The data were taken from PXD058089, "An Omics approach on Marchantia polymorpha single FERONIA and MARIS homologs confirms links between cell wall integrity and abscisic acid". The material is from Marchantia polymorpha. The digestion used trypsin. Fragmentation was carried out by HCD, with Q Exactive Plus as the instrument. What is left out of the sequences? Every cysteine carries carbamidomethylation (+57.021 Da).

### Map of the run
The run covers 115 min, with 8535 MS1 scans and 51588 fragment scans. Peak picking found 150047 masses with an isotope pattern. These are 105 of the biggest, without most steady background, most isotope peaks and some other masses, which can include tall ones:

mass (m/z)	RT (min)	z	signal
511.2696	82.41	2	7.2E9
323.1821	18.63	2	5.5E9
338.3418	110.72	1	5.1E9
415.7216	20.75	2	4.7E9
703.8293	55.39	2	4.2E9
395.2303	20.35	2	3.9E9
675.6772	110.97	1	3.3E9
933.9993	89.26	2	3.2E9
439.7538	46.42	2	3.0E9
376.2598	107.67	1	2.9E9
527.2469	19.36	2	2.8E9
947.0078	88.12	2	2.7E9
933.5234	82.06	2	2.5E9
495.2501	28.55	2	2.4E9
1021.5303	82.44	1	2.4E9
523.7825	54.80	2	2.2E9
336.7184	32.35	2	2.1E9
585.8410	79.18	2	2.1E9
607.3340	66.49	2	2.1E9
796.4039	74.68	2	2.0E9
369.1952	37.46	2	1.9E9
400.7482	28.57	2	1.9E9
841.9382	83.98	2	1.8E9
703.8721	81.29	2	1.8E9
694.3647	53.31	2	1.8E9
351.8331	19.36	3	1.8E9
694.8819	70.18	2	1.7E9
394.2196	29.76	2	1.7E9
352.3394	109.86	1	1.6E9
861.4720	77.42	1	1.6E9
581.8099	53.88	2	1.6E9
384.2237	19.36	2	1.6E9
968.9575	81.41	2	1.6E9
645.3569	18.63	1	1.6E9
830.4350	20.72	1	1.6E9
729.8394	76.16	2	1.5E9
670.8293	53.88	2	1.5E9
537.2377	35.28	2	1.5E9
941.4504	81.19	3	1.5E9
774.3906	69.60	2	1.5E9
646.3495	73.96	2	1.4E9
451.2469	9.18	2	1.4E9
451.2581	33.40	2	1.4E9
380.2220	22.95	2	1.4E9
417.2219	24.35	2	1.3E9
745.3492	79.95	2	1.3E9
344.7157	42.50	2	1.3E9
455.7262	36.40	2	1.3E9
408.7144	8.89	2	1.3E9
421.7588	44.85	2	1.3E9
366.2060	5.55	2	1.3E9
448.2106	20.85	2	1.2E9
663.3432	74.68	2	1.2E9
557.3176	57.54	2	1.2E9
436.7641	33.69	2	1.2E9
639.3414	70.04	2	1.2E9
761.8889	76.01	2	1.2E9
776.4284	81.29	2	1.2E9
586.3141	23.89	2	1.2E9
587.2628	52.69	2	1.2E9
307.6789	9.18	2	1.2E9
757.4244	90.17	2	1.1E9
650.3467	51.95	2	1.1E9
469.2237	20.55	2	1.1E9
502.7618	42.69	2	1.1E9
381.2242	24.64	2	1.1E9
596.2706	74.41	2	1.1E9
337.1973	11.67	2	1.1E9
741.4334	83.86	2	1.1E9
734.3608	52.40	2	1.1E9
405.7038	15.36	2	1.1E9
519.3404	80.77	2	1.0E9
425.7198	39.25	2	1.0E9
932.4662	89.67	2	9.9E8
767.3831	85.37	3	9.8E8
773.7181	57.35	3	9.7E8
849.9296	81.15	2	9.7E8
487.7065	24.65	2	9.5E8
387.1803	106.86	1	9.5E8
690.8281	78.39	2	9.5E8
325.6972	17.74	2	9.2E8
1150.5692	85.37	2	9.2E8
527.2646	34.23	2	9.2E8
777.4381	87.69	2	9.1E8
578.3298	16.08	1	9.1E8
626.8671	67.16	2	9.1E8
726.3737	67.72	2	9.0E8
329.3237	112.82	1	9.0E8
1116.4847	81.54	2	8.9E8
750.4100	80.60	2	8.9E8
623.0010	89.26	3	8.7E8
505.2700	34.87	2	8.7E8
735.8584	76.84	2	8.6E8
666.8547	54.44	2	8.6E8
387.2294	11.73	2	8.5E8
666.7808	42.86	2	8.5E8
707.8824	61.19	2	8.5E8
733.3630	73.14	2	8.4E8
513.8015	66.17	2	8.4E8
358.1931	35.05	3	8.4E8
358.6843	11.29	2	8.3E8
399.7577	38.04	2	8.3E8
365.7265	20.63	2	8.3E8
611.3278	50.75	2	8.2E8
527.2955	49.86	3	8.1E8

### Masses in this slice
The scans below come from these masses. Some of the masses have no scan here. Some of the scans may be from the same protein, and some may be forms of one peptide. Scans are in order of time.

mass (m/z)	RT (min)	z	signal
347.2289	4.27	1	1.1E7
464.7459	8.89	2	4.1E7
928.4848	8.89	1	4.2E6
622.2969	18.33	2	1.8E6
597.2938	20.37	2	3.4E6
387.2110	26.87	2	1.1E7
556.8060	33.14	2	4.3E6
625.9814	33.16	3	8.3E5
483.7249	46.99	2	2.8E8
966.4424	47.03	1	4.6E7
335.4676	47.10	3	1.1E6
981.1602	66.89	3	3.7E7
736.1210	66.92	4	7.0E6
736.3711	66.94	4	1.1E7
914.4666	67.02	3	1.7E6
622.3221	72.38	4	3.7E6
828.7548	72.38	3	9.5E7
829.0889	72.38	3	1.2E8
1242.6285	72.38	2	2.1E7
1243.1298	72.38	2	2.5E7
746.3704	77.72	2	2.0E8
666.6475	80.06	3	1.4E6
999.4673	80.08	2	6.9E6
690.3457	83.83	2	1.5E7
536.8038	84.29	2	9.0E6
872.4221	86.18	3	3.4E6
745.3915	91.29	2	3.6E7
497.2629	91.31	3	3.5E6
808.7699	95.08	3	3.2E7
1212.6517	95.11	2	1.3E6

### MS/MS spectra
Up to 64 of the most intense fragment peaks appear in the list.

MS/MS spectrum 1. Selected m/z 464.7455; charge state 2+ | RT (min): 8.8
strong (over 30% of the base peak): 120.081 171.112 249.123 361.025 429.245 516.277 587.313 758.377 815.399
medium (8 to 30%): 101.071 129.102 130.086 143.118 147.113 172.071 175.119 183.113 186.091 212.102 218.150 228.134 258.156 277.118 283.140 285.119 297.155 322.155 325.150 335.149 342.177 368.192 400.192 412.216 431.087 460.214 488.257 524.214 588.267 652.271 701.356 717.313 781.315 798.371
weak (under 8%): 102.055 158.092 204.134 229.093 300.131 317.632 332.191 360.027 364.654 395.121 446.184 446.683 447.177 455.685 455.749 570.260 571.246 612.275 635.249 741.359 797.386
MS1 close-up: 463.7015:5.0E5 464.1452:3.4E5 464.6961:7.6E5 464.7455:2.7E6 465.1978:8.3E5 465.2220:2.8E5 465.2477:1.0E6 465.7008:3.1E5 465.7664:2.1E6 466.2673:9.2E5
Top candidate: LGGNASPNAK
Match probability: 99%
From: Uncharacterized protein (AXG93_1130s1180, A0A176VIV8)
Peak identities: 129.102 y1-H2O | 130.086 y1-NH3 | 143.118 a2 | 147.113 y1 | 171.112 b2 | 172.071 int GN | 212.102 int PN | 218.150 y2 | 228.134 b3 | 229.093 int GGN | 283.140 int PNA | 300.131 int GGNA | 325.150 b4-NH3 | 332.191 y3 | 342.177 b4 | 412.216 y4-NH3 | 429.245 y4 | 516.277 y5 | 587.313 y6 | 701.356 y7 | 758.377 y8 | 797.386 y9-H2O | 798.371 y9-NH3 | 815.399 y9

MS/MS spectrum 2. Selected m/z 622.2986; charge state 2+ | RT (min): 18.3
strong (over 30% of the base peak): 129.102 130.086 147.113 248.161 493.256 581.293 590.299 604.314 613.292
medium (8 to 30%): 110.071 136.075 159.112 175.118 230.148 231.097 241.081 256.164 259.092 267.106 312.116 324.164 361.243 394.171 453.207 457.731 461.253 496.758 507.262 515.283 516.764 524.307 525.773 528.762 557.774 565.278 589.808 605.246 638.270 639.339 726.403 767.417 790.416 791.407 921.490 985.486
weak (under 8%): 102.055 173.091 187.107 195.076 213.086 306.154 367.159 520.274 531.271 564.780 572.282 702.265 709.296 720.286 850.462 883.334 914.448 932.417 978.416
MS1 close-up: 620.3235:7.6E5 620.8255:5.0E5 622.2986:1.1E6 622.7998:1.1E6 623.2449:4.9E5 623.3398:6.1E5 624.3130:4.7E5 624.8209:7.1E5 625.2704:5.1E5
Top candidate: EEAM[+15.9949]KDYITK
Match probability: 99%
From: ACB domain-containing protein (Mp_7g08430, A0AAF6BXE6)
Peak identities: 102.055 a1 | 129.102 y1-H2O | 130.086 y1-NH3 | 136.075 Y immonium | 147.113 y1 | 230.148 y2-H2O | 231.097 a2 | 241.081 b2-H2O | 248.161 y2 | 259.092 b2 | 312.116 b3-H2O | 361.243 y3 | 457.731 y7 2+ | 461.253 y8-CH4SO 2+ | 493.256 y8 2+ | 520.274 int KDYI | 524.307 y4 | 525.773 y9-CH4SO 2+ | 557.774 y9 2+ | 590.299 prec-CH4SO 2+ | 613.292 prec-H2O 2+ | 639.339 y5 | 702.265 b6-H2O | 720.286 b6 | 767.417 y6 | 850.462 y7-CH4SO | 883.334 b7 | 914.448 y7 | 978.416 b8-H2O | 985.486 y8

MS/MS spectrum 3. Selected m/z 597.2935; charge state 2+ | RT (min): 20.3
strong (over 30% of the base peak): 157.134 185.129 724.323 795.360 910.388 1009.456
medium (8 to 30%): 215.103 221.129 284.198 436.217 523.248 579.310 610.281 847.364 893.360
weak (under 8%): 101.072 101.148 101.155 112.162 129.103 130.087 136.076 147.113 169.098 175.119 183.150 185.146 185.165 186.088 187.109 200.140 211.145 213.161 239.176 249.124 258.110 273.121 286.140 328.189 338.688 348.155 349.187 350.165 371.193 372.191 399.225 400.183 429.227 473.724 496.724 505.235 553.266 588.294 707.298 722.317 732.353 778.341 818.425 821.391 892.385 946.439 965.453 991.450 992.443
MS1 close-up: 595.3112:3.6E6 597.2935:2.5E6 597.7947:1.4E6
Top candidate: ALVDANSSSSSR
Match probability: 99%
From: Peroxin/Ferlin domain-containing protein (AXG93_1504s1030, A0A176VPH3)
Peak identities: 157.134 a2 | 175.119 y1 | 185.129 b2 | 185.165 int LV-CO | 186.088 int AN | 187.109 int VD-CO | 213.161 int LV | 215.103 int VD | 273.121 int ANS | 284.198 b3 | 286.140 int VDA | 328.189 int LVD | 349.187 y3 | 399.225 b4 | 400.183 int VDAN | 436.217 y4 | 496.724 y10-NH3 2+ | 505.235 y10 2+ | 523.248 y5 | 553.266 y11-NH3 2+ | 610.281 y6 | 707.298 y7-NH3 | 724.323 y7 | 778.341 y8-NH3 | 795.360 y8 | 892.385 y9-H2O | 893.360 y9-NH3 | 910.388 y9 | 991.450 y10-H2O | 1009.456 y10

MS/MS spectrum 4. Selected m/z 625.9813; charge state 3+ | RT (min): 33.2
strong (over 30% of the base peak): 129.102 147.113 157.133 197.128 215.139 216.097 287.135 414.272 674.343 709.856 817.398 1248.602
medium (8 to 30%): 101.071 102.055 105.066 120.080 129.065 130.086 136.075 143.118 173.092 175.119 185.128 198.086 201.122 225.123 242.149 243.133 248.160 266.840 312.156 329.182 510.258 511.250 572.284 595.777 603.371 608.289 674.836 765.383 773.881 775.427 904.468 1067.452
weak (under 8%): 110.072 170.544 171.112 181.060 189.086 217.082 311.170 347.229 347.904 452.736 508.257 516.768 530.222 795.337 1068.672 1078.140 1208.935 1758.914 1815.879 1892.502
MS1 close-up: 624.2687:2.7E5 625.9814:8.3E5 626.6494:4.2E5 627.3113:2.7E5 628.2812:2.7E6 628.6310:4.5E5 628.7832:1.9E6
Top candidate: EISQAVSEQEGDKQVTK
Match probability: 99%
From: Alpha 1,4-glycosyltransferase domain-containing protein (AXG93_1660s1140, A0A176VU05)
Peak identities: 101.071 Q immonium | 102.055 a1 | 129.102 y1-H2O | 130.086 y1-NH3 | 143.118 int AV-CO | 147.113 y1 | 171.112 int AV | 189.086 int SE-CO | 198.086 int SQ-H2O | 201.122 int IS | 215.139 a2 | 216.097 int SQ | 217.082 int SE | 225.123 b2-H2O | 243.133 b2 | 248.160 y2 | 287.135 int SQA | 311.170 int ISQ-H2O | 312.156 b3-H2O | 329.182 int ISQ | 347.229 y3 | 452.736 y8 2+ | 508.257 y9-NH3 2+ | 511.250 b5-H2O | 516.768 y9 2+ | 572.284 y10-H2O 2+ | 603.371 y5 | 674.343 y12 2+ | 709.856 y13 2+ | 765.383 y14-NH3 2+ | 773.881 y14 2+ | 775.427 y7 | 817.398 y15 2+ | 904.468 y8 | 1248.602 y11

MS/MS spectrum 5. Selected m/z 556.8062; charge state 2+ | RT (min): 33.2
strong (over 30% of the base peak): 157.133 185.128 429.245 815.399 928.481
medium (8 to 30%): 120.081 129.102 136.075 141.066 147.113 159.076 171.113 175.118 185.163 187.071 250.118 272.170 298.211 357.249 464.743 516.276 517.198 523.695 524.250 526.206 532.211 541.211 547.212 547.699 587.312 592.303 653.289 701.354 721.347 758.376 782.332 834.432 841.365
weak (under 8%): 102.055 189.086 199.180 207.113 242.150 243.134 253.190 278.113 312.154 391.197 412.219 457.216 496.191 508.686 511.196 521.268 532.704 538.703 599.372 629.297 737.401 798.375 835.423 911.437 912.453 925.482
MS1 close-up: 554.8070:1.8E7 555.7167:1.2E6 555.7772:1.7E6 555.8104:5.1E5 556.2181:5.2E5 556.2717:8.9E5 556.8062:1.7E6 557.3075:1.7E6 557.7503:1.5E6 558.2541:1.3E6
Compared with scan 1, the neutral mass is about 184.12 Da heavier. The peaks in common include scan 1's y1, y4, y5, y6, y7, y8 and y9.
Top candidate: ALLGGNASPNAK
Match probability: 99%
From: Uncharacterized protein (AXG93_1130s1180, A0A176VIV8)
Peak identities: 129.102 y1-H2O | 141.066 int AS-H2O | 147.113 y1 | 157.133 a2 | 159.076 int AS | 171.113 int LG | 185.128 b2 | 298.211 b3 | 412.219 y4-NH3 | 429.245 y4 | 464.743 y10 2+ | 516.276 y5 | 587.312 y6 | 701.354 y7 | 758.376 y8 | 798.375 y9-NH3 | 815.399 y9 | 928.481 y10

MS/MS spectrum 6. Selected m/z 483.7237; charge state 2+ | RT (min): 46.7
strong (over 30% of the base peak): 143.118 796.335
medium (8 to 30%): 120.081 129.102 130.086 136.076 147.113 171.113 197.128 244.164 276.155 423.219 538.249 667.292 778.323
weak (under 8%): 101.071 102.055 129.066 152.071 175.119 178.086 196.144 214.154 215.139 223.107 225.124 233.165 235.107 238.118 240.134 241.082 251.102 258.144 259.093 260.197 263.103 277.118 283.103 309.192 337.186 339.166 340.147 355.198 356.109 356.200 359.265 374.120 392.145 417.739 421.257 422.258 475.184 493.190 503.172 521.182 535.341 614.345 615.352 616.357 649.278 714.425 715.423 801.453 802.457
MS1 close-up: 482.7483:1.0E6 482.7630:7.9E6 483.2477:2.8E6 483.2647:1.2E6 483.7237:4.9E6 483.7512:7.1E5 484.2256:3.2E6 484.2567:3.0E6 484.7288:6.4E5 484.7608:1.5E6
Top candidate: GLEEDFEK
Match probability: 99%
From: ACB domain-containing protein (Mp_7g08430, A0AAF6BXE6)
Peak identities: 102.055 E immonium | 120.081 F immonium | 129.102 y1-H2O | 130.086 y1-NH3 | 143.118 a2 | 147.113 y1 | 171.113 b2 | 235.107 int DF-CO | 241.082 int EE-H2O | 258.144 y2-H2O | 259.093 int EE | 263.103 int DF | 276.155 y2 | 277.118 int FE | 356.109 int EED-H2O | 374.120 int EED | 392.145 int EDF | 423.219 y3 | 538.249 y4 | 649.278 y5-H2O | 667.292 y5 | 778.323 y6-H2O | 796.335 y6

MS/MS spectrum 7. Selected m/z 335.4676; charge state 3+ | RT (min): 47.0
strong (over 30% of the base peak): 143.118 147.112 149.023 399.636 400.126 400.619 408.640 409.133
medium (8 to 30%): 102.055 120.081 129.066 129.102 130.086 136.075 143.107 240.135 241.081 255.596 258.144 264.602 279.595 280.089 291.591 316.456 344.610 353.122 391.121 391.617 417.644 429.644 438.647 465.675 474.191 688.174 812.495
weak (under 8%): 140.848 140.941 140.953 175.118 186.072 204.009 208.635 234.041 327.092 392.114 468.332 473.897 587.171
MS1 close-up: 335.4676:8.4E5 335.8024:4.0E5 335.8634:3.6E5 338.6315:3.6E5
Top candidate: GLEEDFEK plus a calcium ion in place of two protons (+37.947 Da), site not determined
Match probability: 90%
From: ACB domain-containing protein (Mp_7g08430, A0AAF6BXE6)
Peak identities: 102.055 E immonium | 120.081 F immonium | 129.102 y1-H2O | 130.086 y1-NH3 | 143.118 a2 | 147.112 y1 | 258.144 y2-H2O | 344.610 y5-NH3 2+ | 353.122 y5 2+ | 408.640 y6-H2O 2+ | 409.133 y6-NH3 2+ | 417.644 y6 2+ | 465.675 y7-NH3 2+ | 474.191 y7 2+

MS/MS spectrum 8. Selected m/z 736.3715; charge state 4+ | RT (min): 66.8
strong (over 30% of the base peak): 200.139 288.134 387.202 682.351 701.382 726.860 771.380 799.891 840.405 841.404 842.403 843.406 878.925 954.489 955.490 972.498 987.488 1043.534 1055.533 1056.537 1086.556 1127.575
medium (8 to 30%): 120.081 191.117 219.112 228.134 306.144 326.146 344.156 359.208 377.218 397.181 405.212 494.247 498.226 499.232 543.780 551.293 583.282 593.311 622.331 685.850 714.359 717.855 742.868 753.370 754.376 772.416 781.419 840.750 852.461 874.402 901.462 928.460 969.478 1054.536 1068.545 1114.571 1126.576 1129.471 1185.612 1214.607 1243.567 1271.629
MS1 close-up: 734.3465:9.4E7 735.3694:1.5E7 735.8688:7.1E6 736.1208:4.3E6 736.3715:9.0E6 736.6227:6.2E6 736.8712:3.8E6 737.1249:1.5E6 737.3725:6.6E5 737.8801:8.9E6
Top candidate: FASVPSGGGGGIVVASGGGGGGAAAAAEAPKAEEK selected as M+1
Match probability: 99%
From: Uncharacterized protein (AXG93_1130s1180, A0A176VIV8)
Peak identities: 120.081 F immonium | 191.117 a2 | 200.139 int KA | 219.112 b2 | 228.134 int GGI | 288.134 b3-H2O | 306.144 b3 | 377.218 a4 | 387.202 b4-H2O | 405.212 b4 | 593.311 y12 2+ | 685.850 y15 2+ | 701.382 y6 | 714.359 y16 2+ | 742.868 y17 2+ | 771.380 y18 2+ | 772.416 y7 | 799.891 y19 2+ | 843.406 y20 2+ | 874.402 b11 | 878.925 y21 2+ | 901.462 y8 | 928.460 y22 2+ | 954.489 y9-H2O | 955.490 y9-H2O isotope | 969.478 b12-H2O | 972.498 y9 | 987.488 b12 | 1043.534 y10 | 1054.536 y25-NH3 2+ | 1068.545 b13-H2O | 1086.556 b13 | 1114.571 y11

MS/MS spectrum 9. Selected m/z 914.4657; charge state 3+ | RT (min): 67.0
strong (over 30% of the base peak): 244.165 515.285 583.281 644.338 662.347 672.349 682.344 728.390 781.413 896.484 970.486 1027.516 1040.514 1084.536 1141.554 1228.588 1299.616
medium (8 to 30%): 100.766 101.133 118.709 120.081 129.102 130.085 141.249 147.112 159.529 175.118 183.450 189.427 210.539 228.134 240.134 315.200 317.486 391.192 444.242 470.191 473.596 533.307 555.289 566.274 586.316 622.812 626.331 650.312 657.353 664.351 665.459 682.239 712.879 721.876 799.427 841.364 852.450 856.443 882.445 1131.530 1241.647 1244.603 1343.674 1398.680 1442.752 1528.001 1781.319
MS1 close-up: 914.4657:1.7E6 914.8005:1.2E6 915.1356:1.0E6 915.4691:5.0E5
Top candidate: EKFASVPSGGGGGIVVASGGGGGGAAAAAEAPK
Match probability: 99%
From: Uncharacterized protein (AXG93_1130s1180, A0A176VIV8)
Peak identities: 120.081 F immonium | 129.102 y1-H2O | 130.085 y1-NH3 | 147.112 y1 | 228.134 int GGI | 240.134 b2-H2O | 244.165 y2 | 315.200 y3 | 444.242 y4 | 515.285 y5 | 566.274 b13 2+ | 586.316 y6 | 622.812 b14 2+ | 644.338 b6-H2O | 650.312 y17 2+ | 657.353 y7 | 662.347 b6 | 672.349 b15 2+ | 712.879 b16-H2O 2+ | 721.876 b16 2+ | 728.390 y8 | 781.413 y9-H2O | 799.427 y9 | 856.443 y10 | 882.445 y23-H2O 2+ | 970.486 y12 | 1027.516 y13 | 1040.514 y27 2+ | 1084.536 y14 | 1131.530 b13 | 1141.554 y15 | 1228.588 y16 | 1244.603 b14 | 1299.616 y17 | 1343.674 b15 | 1398.680 y18 | 1442.752 b16

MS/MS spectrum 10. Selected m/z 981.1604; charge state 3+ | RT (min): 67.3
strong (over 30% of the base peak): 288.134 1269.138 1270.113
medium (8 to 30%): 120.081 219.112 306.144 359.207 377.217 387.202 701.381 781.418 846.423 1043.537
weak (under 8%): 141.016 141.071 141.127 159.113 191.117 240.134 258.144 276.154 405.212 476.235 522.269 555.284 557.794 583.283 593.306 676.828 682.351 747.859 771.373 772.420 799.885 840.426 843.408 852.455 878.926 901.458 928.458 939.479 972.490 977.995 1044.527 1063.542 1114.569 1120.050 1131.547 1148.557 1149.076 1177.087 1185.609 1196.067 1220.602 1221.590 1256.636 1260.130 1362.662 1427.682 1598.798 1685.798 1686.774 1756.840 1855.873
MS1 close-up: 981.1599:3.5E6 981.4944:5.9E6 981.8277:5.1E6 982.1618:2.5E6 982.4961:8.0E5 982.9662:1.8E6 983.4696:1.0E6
Top candidate: FASVPSGGGGGIVVASGGGGGGAAAAAEAPKAEEK
Match probability: 99%
From: Uncharacterized protein (AXG93_1130s1180, A0A176VIV8)
Peak identities: 120.081 F immonium | 191.117 a2 | 219.112 b2 | 258.144 y2-H2O | 276.154 y2 | 288.134 b3-H2O | 306.144 b3 | 377.217 a4 | 387.202 b4-H2O | 405.212 b4 | 476.235 y4 | 522.269 y10 2+ | 557.794 y11 2+ | 593.306 y12 2+ | 701.381 y6 | 771.373 y18 2+ | 772.420 y7 | 799.885 y19 2+ | 843.408 y20 2+ | 878.926 y21 2+ | 901.458 y8 | 928.458 y22 2+ | 972.490 y9 | 977.995 y23 2+ | 1043.537 y10 | 1114.569 y11 | 1120.050 y27 2+ | 1148.557 y28 2+ | 1177.087 y29 2+ | 1185.609 b14 | 1220.602 y30 2+ | 1256.636 y13 | 1260.130 b32-H2O 2+ | 1269.138 b32 2+ | 1598.798 y19 | 1685.798 b22 | 1756.840 b23

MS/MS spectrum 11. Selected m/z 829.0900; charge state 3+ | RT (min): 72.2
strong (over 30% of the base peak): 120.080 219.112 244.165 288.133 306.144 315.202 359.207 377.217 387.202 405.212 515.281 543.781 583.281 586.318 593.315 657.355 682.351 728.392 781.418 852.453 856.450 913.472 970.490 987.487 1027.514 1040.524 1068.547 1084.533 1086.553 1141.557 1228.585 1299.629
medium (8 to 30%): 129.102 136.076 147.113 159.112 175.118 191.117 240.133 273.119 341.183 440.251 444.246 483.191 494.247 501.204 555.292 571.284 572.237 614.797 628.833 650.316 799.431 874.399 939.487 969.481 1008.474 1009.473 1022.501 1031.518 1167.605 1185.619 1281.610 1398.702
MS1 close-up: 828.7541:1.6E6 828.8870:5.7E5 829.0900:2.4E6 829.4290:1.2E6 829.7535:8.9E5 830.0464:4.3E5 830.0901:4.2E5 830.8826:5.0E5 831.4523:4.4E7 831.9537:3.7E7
Top candidate: FASVPSGGGGGIVVASGGGGGGAAAAAEAPK selected as M+1
Match probability: 99%
From: Uncharacterized protein (AXG93_1130s1180, A0A176VIV8)
Peak identities: 120.080 F immonium | 129.102 y1-H2O | 147.113 y1 | 191.117 a2 | 219.112 b2 | 244.165 y2 | 273.119 int ASGG | 288.133 b3-H2O | 306.144 b3 | 315.202 y3 | 341.183 int VPSG | 377.217 a4 | 387.202 b4-H2O | 405.212 b4 | 444.246 y4 | 515.281 y5 | 571.284 y15 2+ | 586.318 y6 | 614.797 y16 2+ | 650.316 y17 2+ | 657.355 y7 | 728.392 y8 | 781.418 y9-H2O | 799.431 y9 | 856.450 y10 | 874.399 b11 | 913.472 y11 | 969.481 b12-H2O | 970.490 y12 | 987.487 b12 | 1027.514 y13 | 1031.518 y27-H2O 2+ | 1040.524 y27 2+ | 1068.547 b13-H2O | 1084.533 y14 | 1086.553 b13 | 1141.557 y15 | 1167.605 b14-H2O | 1185.619 b14 | 1228.585 y16 | 1281.610 y17-H2O | 1299.629 y17 | 1398.702 y18

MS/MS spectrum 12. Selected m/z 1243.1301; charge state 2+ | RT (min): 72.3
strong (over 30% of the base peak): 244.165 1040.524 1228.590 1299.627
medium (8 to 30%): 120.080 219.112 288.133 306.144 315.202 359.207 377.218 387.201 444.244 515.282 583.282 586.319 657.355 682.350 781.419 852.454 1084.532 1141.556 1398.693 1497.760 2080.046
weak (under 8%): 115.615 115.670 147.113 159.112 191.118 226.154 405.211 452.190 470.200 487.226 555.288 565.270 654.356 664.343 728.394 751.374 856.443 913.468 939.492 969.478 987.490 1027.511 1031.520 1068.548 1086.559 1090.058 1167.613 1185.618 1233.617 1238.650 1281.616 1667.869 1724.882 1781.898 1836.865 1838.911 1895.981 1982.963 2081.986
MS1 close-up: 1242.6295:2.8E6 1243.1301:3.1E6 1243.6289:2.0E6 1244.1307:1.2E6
Top candidate: FASVPSGGGGGIVVASGGGGGGAAAAAEAPK selected as M+1
Match probability: 99%
From: Uncharacterized protein (AXG93_1130s1180, A0A176VIV8)
Peak identities: 120.080 F immonium | 147.113 y1 | 191.118 a2 | 219.112 b2 | 226.154 y2-H2O | 244.165 y2 | 288.133 b3-H2O | 306.144 b3 | 315.202 y3 | 377.218 a4 | 387.201 b4-H2O | 405.211 b4 | 444.244 y4 | 515.282 y5 | 586.319 y6 | 657.355 y7 | 728.394 y8 | 781.419 y9-H2O | 856.443 y10 | 913.468 y11 | 969.478 b12-H2O | 987.490 b12 | 1027.511 y13 | 1031.520 y27-H2O 2+ | 1040.524 y27 2+ | 1068.548 b13-H2O | 1084.532 y14 | 1086.559 b13 | 1090.058 y28 2+ | 1141.556 y15 | 1167.613 b14-H2O | 1185.618 b14 | 1228.590 y16 | 1233.617 prec-H2O 2+ | 1238.650 b15-H2O | 1281.616 y17-H2O | 1299.627 y17 | 1398.693 y18 | 1497.760 y19 | 1667.869 y21 | 1724.882 y22 | 1781.898 y23 | 1838.911 y24 | 1982.963 y26 | 2080.046 y27

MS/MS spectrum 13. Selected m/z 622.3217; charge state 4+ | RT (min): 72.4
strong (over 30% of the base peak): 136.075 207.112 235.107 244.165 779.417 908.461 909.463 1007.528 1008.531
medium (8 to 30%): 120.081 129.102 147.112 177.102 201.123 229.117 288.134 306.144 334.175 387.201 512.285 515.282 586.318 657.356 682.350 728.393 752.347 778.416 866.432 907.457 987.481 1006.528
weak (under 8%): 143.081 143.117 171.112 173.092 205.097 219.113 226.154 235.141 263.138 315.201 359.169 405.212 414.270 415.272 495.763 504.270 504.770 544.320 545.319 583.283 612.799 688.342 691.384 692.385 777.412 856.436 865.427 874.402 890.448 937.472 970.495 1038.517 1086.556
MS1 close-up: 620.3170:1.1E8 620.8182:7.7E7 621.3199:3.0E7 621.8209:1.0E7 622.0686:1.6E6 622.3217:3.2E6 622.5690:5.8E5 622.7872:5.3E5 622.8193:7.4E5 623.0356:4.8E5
Top candidate: FASVPSGGGGGIVVASGGGGGGAAAAAEAPK selected as M+2
Match probability: 99%
From: Uncharacterized protein (AXG93_1130s1180, A0A176VIV8)
Peak identities: 120.081 F immonium | 129.102 y1-H2O | 147.112 y1 | 219.113 b2 | 226.154 y2-H2O | 244.165 y2 | 288.134 b3-H2O | 306.144 b3 | 315.201 y3 | 387.201 b4-H2O | 405.212 b4 | 515.282 y5 | 586.318 y6 | 657.356 y7 | 728.393 y8 | 874.402 b11 | 970.495 y12 | 987.481 b12 | 1086.556 b13

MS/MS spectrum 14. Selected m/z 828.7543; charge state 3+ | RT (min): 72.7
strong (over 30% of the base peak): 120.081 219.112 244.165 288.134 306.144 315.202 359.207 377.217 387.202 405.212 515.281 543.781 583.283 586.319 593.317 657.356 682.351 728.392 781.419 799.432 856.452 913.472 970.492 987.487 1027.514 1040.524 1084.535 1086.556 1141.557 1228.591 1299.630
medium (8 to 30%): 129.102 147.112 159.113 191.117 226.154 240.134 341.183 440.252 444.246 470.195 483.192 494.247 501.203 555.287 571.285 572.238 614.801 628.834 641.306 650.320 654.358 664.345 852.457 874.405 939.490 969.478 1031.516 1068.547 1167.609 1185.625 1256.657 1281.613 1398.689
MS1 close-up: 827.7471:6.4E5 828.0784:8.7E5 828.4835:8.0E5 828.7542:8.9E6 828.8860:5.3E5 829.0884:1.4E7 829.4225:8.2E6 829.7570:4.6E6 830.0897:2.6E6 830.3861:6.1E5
Relative to scan 9, the neutral mass is about 257.13 Da lighter. Shared peaks include that scan's y13, y14, y15, y16, y17, y17 2+, y18 and y27 2+. Moved by the same mass: that scan's b6 to 405.212 (b4 here), b13 to 874.405 (b11 here), b14 to 987.487 (b12 here), b15 to 1086.556 (b13 here), b16 to 1185.625 (b14 here).
Top candidate: FASVPSGGGGGIVVASGGGGGGAAAAAEAPK
Match probability: 99%
From: Uncharacterized protein (AXG93_1130s1180, A0A176VIV8)
Peak identities: 120.081 F immonium | 129.102 y1-H2O | 147.112 y1 | 191.117 a2 | 219.112 b2 | 226.154 y2-H2O | 244.165 y2 | 288.134 b3-H2O | 306.144 b3 | 315.202 y3 | 341.183 int VPSG | 377.217 a4 | 387.202 b4-H2O | 405.212 b4 | 444.246 y4 | 515.281 y5 | 571.285 y15 2+ | 586.319 y6 | 614.801 y16 2+ | 641.306 y17-H2O 2+ | 650.320 y17 2+ | 657.356 y7 | 728.392 y8 | 781.419 y9-H2O | 799.432 y9 | 856.452 y10 | 874.405 b11 | 913.472 y11 | 969.478 b12-H2O | 970.492 y12 | 987.487 b12 | 1027.514 y13 | 1031.516 y27-H2O 2+ | 1040.524 y27 2+ | 1068.547 b13-H2O | 1084.535 y14 | 1086.556 b13 | 1141.557 y15 | 1167.609 b14-H2O | 1185.625 b14 | 1228.591 y16 | 1256.657 b15 | 1281.613 y17-H2O | 1299.630 y17 | 1398.689 y18

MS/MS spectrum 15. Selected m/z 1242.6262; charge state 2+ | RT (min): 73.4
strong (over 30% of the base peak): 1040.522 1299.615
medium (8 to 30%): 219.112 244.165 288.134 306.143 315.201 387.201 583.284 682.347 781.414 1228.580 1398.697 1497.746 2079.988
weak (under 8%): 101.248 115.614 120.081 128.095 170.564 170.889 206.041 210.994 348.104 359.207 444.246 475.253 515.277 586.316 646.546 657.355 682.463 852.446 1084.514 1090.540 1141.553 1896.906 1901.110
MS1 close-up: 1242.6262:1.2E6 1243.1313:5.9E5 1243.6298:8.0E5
Same neutral mass as scan 14, at another charge. Shared peaks include scan 14's y6, y7, y14, y15, y16, y17, y18 and y27 2+.
Top candidate: FASVPSGGGGGIVVASGGGGGGAAAAAEAPK
Match probability: 90%
From: Uncharacterized protein (AXG93_1130s1180, A0A176VIV8)
Peak identities: 120.081 F immonium | 219.112 b2 | 244.165 y2 | 288.134 b3-H2O | 306.143 b3 | 315.201 y3 | 387.201 b4-H2O | 444.246 y4 | 515.277 y5 | 586.316 y6 | 657.355 y7 | 781.414 y9-H2O | 1040.522 y27 2+ | 1084.514 y14 | 1141.553 y15 | 1228.580 y16 | 1299.615 y17 | 1398.697 y18 | 1497.746 y19

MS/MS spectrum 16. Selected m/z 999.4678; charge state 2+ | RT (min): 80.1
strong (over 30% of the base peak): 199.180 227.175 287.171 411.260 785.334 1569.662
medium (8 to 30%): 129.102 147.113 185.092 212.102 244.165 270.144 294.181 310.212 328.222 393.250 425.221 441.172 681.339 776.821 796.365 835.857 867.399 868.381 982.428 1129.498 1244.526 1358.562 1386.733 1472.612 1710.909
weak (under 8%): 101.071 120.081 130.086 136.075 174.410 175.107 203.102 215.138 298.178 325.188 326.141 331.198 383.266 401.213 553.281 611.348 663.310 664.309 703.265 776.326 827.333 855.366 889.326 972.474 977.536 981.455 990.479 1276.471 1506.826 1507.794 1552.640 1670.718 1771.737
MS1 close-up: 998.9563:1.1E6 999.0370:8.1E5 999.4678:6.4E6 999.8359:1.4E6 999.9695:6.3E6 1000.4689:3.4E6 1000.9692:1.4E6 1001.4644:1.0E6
Top candidate: LLTTPNNDFDADQQMFK
Match probability: 99%
From: biotin synthase (AXG93_4689s1580, A0A176WM00)
Peak identities: 101.071 Q immonium | 120.081 F immonium | 129.102 y1-H2O | 130.086 y1-NH3 | 147.113 y1 | 175.107 int TT-CO | 185.092 int TT-H2O | 199.180 a2 | 203.102 int TT | 212.102 int PN | 215.138 int LT | 227.175 b2 | 294.181 y2 | 310.212 b3-H2O | 328.222 b3 | 411.260 b4-H2O | 425.221 y3 | 441.172 int PNND | 553.281 y4 | 664.309 y5-NH3 | 681.339 y5 | 703.265 int PNNDFD | 776.326 y13-H2O 2+ | 776.821 y13-NH3 2+ | 785.334 y13 2+ | 796.365 y6 | 835.857 y14 2+ | 867.399 y7 | 982.428 y8 | 1129.498 y9 | 1244.526 y10 | 1358.562 y11 | 1472.612 y12 | 1552.640 y13-NH3 | 1569.662 y13 | 1670.718 y14

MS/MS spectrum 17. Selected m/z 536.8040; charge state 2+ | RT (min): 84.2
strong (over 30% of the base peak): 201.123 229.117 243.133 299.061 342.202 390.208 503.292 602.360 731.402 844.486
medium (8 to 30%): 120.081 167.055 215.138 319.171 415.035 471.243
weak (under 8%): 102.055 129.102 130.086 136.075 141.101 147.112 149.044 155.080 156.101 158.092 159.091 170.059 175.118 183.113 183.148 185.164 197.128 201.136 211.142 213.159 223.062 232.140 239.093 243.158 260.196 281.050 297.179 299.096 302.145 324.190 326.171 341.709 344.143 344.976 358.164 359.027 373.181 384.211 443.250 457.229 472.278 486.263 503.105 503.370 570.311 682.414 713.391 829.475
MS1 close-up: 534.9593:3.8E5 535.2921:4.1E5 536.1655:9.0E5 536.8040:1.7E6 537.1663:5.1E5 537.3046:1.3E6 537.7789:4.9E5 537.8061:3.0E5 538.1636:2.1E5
Top candidate: DILEVLASGR
Match probability: 50%
Not ruled out: DILEVIASGR, probability 50%
The I/L forms fit the peaks equally well.
From: Uncharacterized protein (AXG93_1130s1180, A0A176VIV8)
Peak identities, assuming the first: 102.055 E immonium | 158.092 y1-NH3 | 175.118 y1 | 185.164 int VL-CO | 201.123 a2 | 213.159 int VL | 215.138 int LE-CO | 229.117 b2 | 232.140 y2 | 243.133 int LE | 302.145 y3-NH3 | 319.171 y3 | 324.190 b3-H2O | 342.202 b3 | 373.181 y4-NH3 | 390.208 y4 | 443.250 a4 | 471.243 b4 | 486.263 y5-NH3 | 503.292 y5 | 570.311 b5 | 602.360 y6 | 713.391 y7-H2O | 731.402 y7 | 844.486 y8

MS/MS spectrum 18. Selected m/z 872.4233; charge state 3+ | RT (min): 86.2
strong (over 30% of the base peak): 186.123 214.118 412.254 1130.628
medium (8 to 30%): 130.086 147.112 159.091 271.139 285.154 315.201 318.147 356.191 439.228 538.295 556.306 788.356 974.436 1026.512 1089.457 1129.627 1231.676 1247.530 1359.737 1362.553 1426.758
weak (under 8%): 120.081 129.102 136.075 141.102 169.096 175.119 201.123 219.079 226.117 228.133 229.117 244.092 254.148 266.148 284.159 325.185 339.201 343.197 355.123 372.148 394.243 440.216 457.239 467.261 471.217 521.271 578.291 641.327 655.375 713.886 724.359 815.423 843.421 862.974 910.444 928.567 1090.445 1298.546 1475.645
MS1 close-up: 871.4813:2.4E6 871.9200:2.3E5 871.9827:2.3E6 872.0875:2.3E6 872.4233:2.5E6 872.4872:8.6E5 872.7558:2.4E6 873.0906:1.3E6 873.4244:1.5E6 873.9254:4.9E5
Top candidate: unassigned

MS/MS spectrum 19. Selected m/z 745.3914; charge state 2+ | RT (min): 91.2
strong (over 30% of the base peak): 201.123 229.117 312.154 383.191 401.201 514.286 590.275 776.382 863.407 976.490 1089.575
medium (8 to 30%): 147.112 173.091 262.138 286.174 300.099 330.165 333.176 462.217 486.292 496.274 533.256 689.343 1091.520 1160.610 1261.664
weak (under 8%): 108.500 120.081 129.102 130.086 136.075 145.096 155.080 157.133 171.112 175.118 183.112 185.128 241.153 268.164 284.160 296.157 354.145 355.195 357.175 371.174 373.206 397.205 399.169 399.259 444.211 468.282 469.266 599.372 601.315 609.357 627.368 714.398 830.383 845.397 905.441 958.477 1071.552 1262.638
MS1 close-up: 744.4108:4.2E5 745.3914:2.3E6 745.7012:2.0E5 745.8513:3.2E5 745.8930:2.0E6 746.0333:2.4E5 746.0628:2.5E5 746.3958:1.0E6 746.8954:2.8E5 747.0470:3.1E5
Top candidate: DLTAILSSVGAEADK
Match probability: 99%
From: Uncharacterized protein (AXG93_1130s1180, A0A176VIV8)
Peak identities: 129.102 y1-H2O | 130.086 y1-NH3 | 145.096 int TA-CO | 147.112 y1 | 155.080 int TA-H2O | 157.133 int AI-CO | 173.091 int TA | 185.128 int AI | 201.123 a2 | 229.117 b2 | 262.138 y2 | 268.164 int LTA-H2O | 286.174 int LTA | 312.154 b3-H2O | 330.165 b3 | 333.176 y3 | 357.175 int VGAE | 373.206 a4 | 383.191 b4-H2O | 399.259 int LTAI | 401.201 b4 | 444.211 y4-H2O | 462.217 y4 | 486.292 a5 | 496.274 b5-H2O | 514.286 b5 | 533.256 y5 | 590.275 y6 | 599.372 a6 | 609.357 b6-H2O | 627.368 b6 | 689.343 y7 | 714.398 b7 | 776.382 y8 | 845.397 y9-H2O | 863.407 y9 | 958.477 y10-H2O | 976.490 y10 | 1089.575 y11 | 1160.610 y12 | 1261.664 y13

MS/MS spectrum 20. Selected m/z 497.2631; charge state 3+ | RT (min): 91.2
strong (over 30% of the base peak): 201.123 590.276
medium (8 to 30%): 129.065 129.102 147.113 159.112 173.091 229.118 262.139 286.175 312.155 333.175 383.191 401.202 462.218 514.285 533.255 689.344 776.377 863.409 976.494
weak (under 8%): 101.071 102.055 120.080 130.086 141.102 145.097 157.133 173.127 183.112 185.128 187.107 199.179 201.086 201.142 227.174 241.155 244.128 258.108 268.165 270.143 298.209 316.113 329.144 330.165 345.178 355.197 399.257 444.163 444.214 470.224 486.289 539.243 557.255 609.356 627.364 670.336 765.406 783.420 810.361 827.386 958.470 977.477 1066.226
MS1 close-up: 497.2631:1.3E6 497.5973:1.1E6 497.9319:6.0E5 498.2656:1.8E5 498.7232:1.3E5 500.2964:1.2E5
Same neutral mass as scan 19, in a different charge state and at about the same time. Recurring here: that scan's y3, y4, y5, y6, y7, y8, y9 and y10.
Top candidate: DLTAILSSVGAEADK
Match probability: 99%
From: Uncharacterized protein (AXG93_1130s1180, A0A176VIV8)
Peak identities: 101.071 int GA-CO | 102.055 E immonium | 129.065 int GA | 129.102 y1-H2O | 130.086 y1-NH3 | 145.097 int TA-CO | 147.113 y1 | 157.133 int AI-CO | 159.112 int SV-CO | 173.091 int TA | 185.128 int AI | 187.107 int SV | 199.179 int IL-CO | 201.086 int AE | 201.123 a2 | 227.174 int IL | 229.118 b2 | 244.128 y2-H2O | 258.108 int GAE | 262.139 y2 | 268.165 int LTA-H2O | 286.175 int LTA | 312.155 b3-H2O | 316.113 int EAD | 329.144 int GAEA | 330.165 b3 | 333.175 y3 | 345.178 y7 2+ | 383.191 b4-H2O | 399.257 int LTAI | 401.202 b4 | 462.218 y4 | 486.289 a5 | 514.285 b5 | 533.255 y5 | 590.276 y6 | 609.356 b6-H2O | 627.364 b6 | 689.344 y7 | 776.377 y8 | 783.420 b8-H2O | 863.409 y9 | 976.494 y10

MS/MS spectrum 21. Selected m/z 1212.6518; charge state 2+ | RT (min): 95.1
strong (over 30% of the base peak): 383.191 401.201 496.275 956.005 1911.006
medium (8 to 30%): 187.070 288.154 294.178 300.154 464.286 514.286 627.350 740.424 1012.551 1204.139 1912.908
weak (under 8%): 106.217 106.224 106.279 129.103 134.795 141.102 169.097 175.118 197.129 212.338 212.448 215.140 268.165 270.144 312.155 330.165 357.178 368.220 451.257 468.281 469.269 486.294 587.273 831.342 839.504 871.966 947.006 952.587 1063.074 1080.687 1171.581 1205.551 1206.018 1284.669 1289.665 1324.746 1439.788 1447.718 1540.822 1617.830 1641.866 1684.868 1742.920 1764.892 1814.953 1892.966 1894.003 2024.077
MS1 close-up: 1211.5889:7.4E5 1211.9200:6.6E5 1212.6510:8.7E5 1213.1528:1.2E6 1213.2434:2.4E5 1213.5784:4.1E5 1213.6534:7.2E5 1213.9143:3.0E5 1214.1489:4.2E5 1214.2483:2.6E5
Top candidate: DALTLPATTTDEDKLVLYGLFK
Match probability: 99%
From: ACB domain-containing protein (Mp_7g08430, A0AAF6BXE6)
Peak identities: 129.103 y1-H2O | 141.102 int PA-CO | 169.097 int PA | 187.070 b2 | 197.129 int LT-H2O | 215.140 int LT | 270.144 int PAT | 294.178 y2 | 300.154 b3 | 383.191 b4-H2O | 401.201 b4 | 464.286 y4 | 486.294 a5 | 496.275 b5-H2O | 514.286 b5 | 627.350 y5 | 740.424 y6 | 839.504 y7 | 871.966 y15 2+ | 947.006 y17-H2O 2+ | 952.587 y8 | 956.005 y17 2+ | 1012.551 y18 2+ | 1063.074 y19 2+ | 1080.687 y9 | 1204.139 prec-NH3 2+ | 1324.746 y11 | 1439.788 y12 | 1540.822 y13 | 1641.866 y14 | 1684.868 b16 | 1742.920 y15 | 1894.003 y17-NH3 | 1911.006 y17 | 2024.077 y18

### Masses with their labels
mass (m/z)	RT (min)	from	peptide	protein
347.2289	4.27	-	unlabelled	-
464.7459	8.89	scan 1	LGGNASPNAK	Uncharacterized protein (A0A176VIV8)
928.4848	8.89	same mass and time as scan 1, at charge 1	LGGNASPNAK	Uncharacterized protein (A0A176VIV8)
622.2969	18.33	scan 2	EEAM[+15.9949]KDYITK	ACB domain-containing protein (A0AAF6BXE6)
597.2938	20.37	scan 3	ALVDANSSSSSR	Peroxin/Ferlin domain-containing protein (A0A176VPH3)
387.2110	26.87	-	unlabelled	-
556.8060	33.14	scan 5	ALLGGNASPNAK	Uncharacterized protein (A0A176VIV8)
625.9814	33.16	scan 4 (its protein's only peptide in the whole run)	EISQAVSEQEGDKQVTK	Alpha 1,4-glycosyltransferase domain-containing protein (A0A176VU05) (rests on one peptide)
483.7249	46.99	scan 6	GLEEDFEK	ACB domain-containing protein (A0AAF6BXE6)
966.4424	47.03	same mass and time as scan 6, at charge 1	GLEEDFEK	ACB domain-containing protein (A0AAF6BXE6)
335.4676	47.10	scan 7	GLEEDFEK + a calcium ion in place of two protons (+37.947 Da) (site open)	ACB domain-containing protein (A0AAF6BXE6)
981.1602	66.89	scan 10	FASVPSGGGGGIVVASGGGGGGAAAAAEAPKAEEK	Uncharacterized protein (A0A176VIV8)
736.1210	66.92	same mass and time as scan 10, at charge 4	FASVPSGGGGGIVVASGGGGGGAAAAAEAPKAEEK	Uncharacterized protein (A0A176VIV8)
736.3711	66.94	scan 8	FASVPSGGGGGIVVASGGGGGGAAAAAEAPKAEEK selected as M+1	Uncharacterized protein (A0A176VIV8)
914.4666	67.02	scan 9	EKFASVPSGGGGGIVVASGGGGGGAAAAAEAPK	Uncharacterized protein (A0A176VIV8)
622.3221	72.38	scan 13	FASVPSGGGGGIVVASGGGGGGAAAAAEAPK selected as M+2	Uncharacterized protein (A0A176VIV8)
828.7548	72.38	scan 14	FASVPSGGGGGIVVASGGGGGGAAAAAEAPK	Uncharacterized protein (A0A176VIV8)
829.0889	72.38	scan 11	FASVPSGGGGGIVVASGGGGGGAAAAAEAPK selected as M+1	Uncharacterized protein (A0A176VIV8)
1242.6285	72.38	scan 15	FASVPSGGGGGIVVASGGGGGGAAAAAEAPK	Uncharacterized protein (A0A176VIV8)
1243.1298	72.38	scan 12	FASVPSGGGGGIVVASGGGGGGAAAAAEAPK selected as M+1	Uncharacterized protein (A0A176VIV8)
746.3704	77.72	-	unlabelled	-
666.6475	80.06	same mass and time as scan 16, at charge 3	LLTTPNNDFDADQQMFK	biotin synthase (A0A176WM00)
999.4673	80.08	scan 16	LLTTPNNDFDADQQMFK	biotin synthase (A0A176WM00)
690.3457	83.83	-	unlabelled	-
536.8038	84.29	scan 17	DILEVLASGR (I or L uncertain)	Uncharacterized protein (A0A176VIV8)
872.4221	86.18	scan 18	unlabelled	-
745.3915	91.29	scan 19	DLTAILSSVGAEADK	Uncharacterized protein (A0A176VIV8)
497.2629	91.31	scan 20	DLTAILSSVGAEADK	Uncharacterized protein (A0A176VIV8)
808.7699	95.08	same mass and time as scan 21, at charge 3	DALTLPATTTDEDKLVLYGLFK	ACB domain-containing protein (A0AAF6BXE6)
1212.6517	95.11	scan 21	DALTLPATTTDEDKLVLYGLFK	ACB domain-containing protein (A0AAF6BXE6)

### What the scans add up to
- Scans 1, 5, 8, 9, 10, 11, 12, 13, 14, 15, 17, 19 and 20: 7 peptides of Uncharacterized protein (AXG93_1130s1180, A0A176VIV8). These scans cover residues 10-36 and 50-96 of its 117 residues.
- Scans 2, 6, 7 and 21: 3 peptides of ACB domain-containing protein (Mp_7g08430, A0AAF6BXE6). These scans cover residues 2-9, 13-34 and 69-78 of its 85 residues.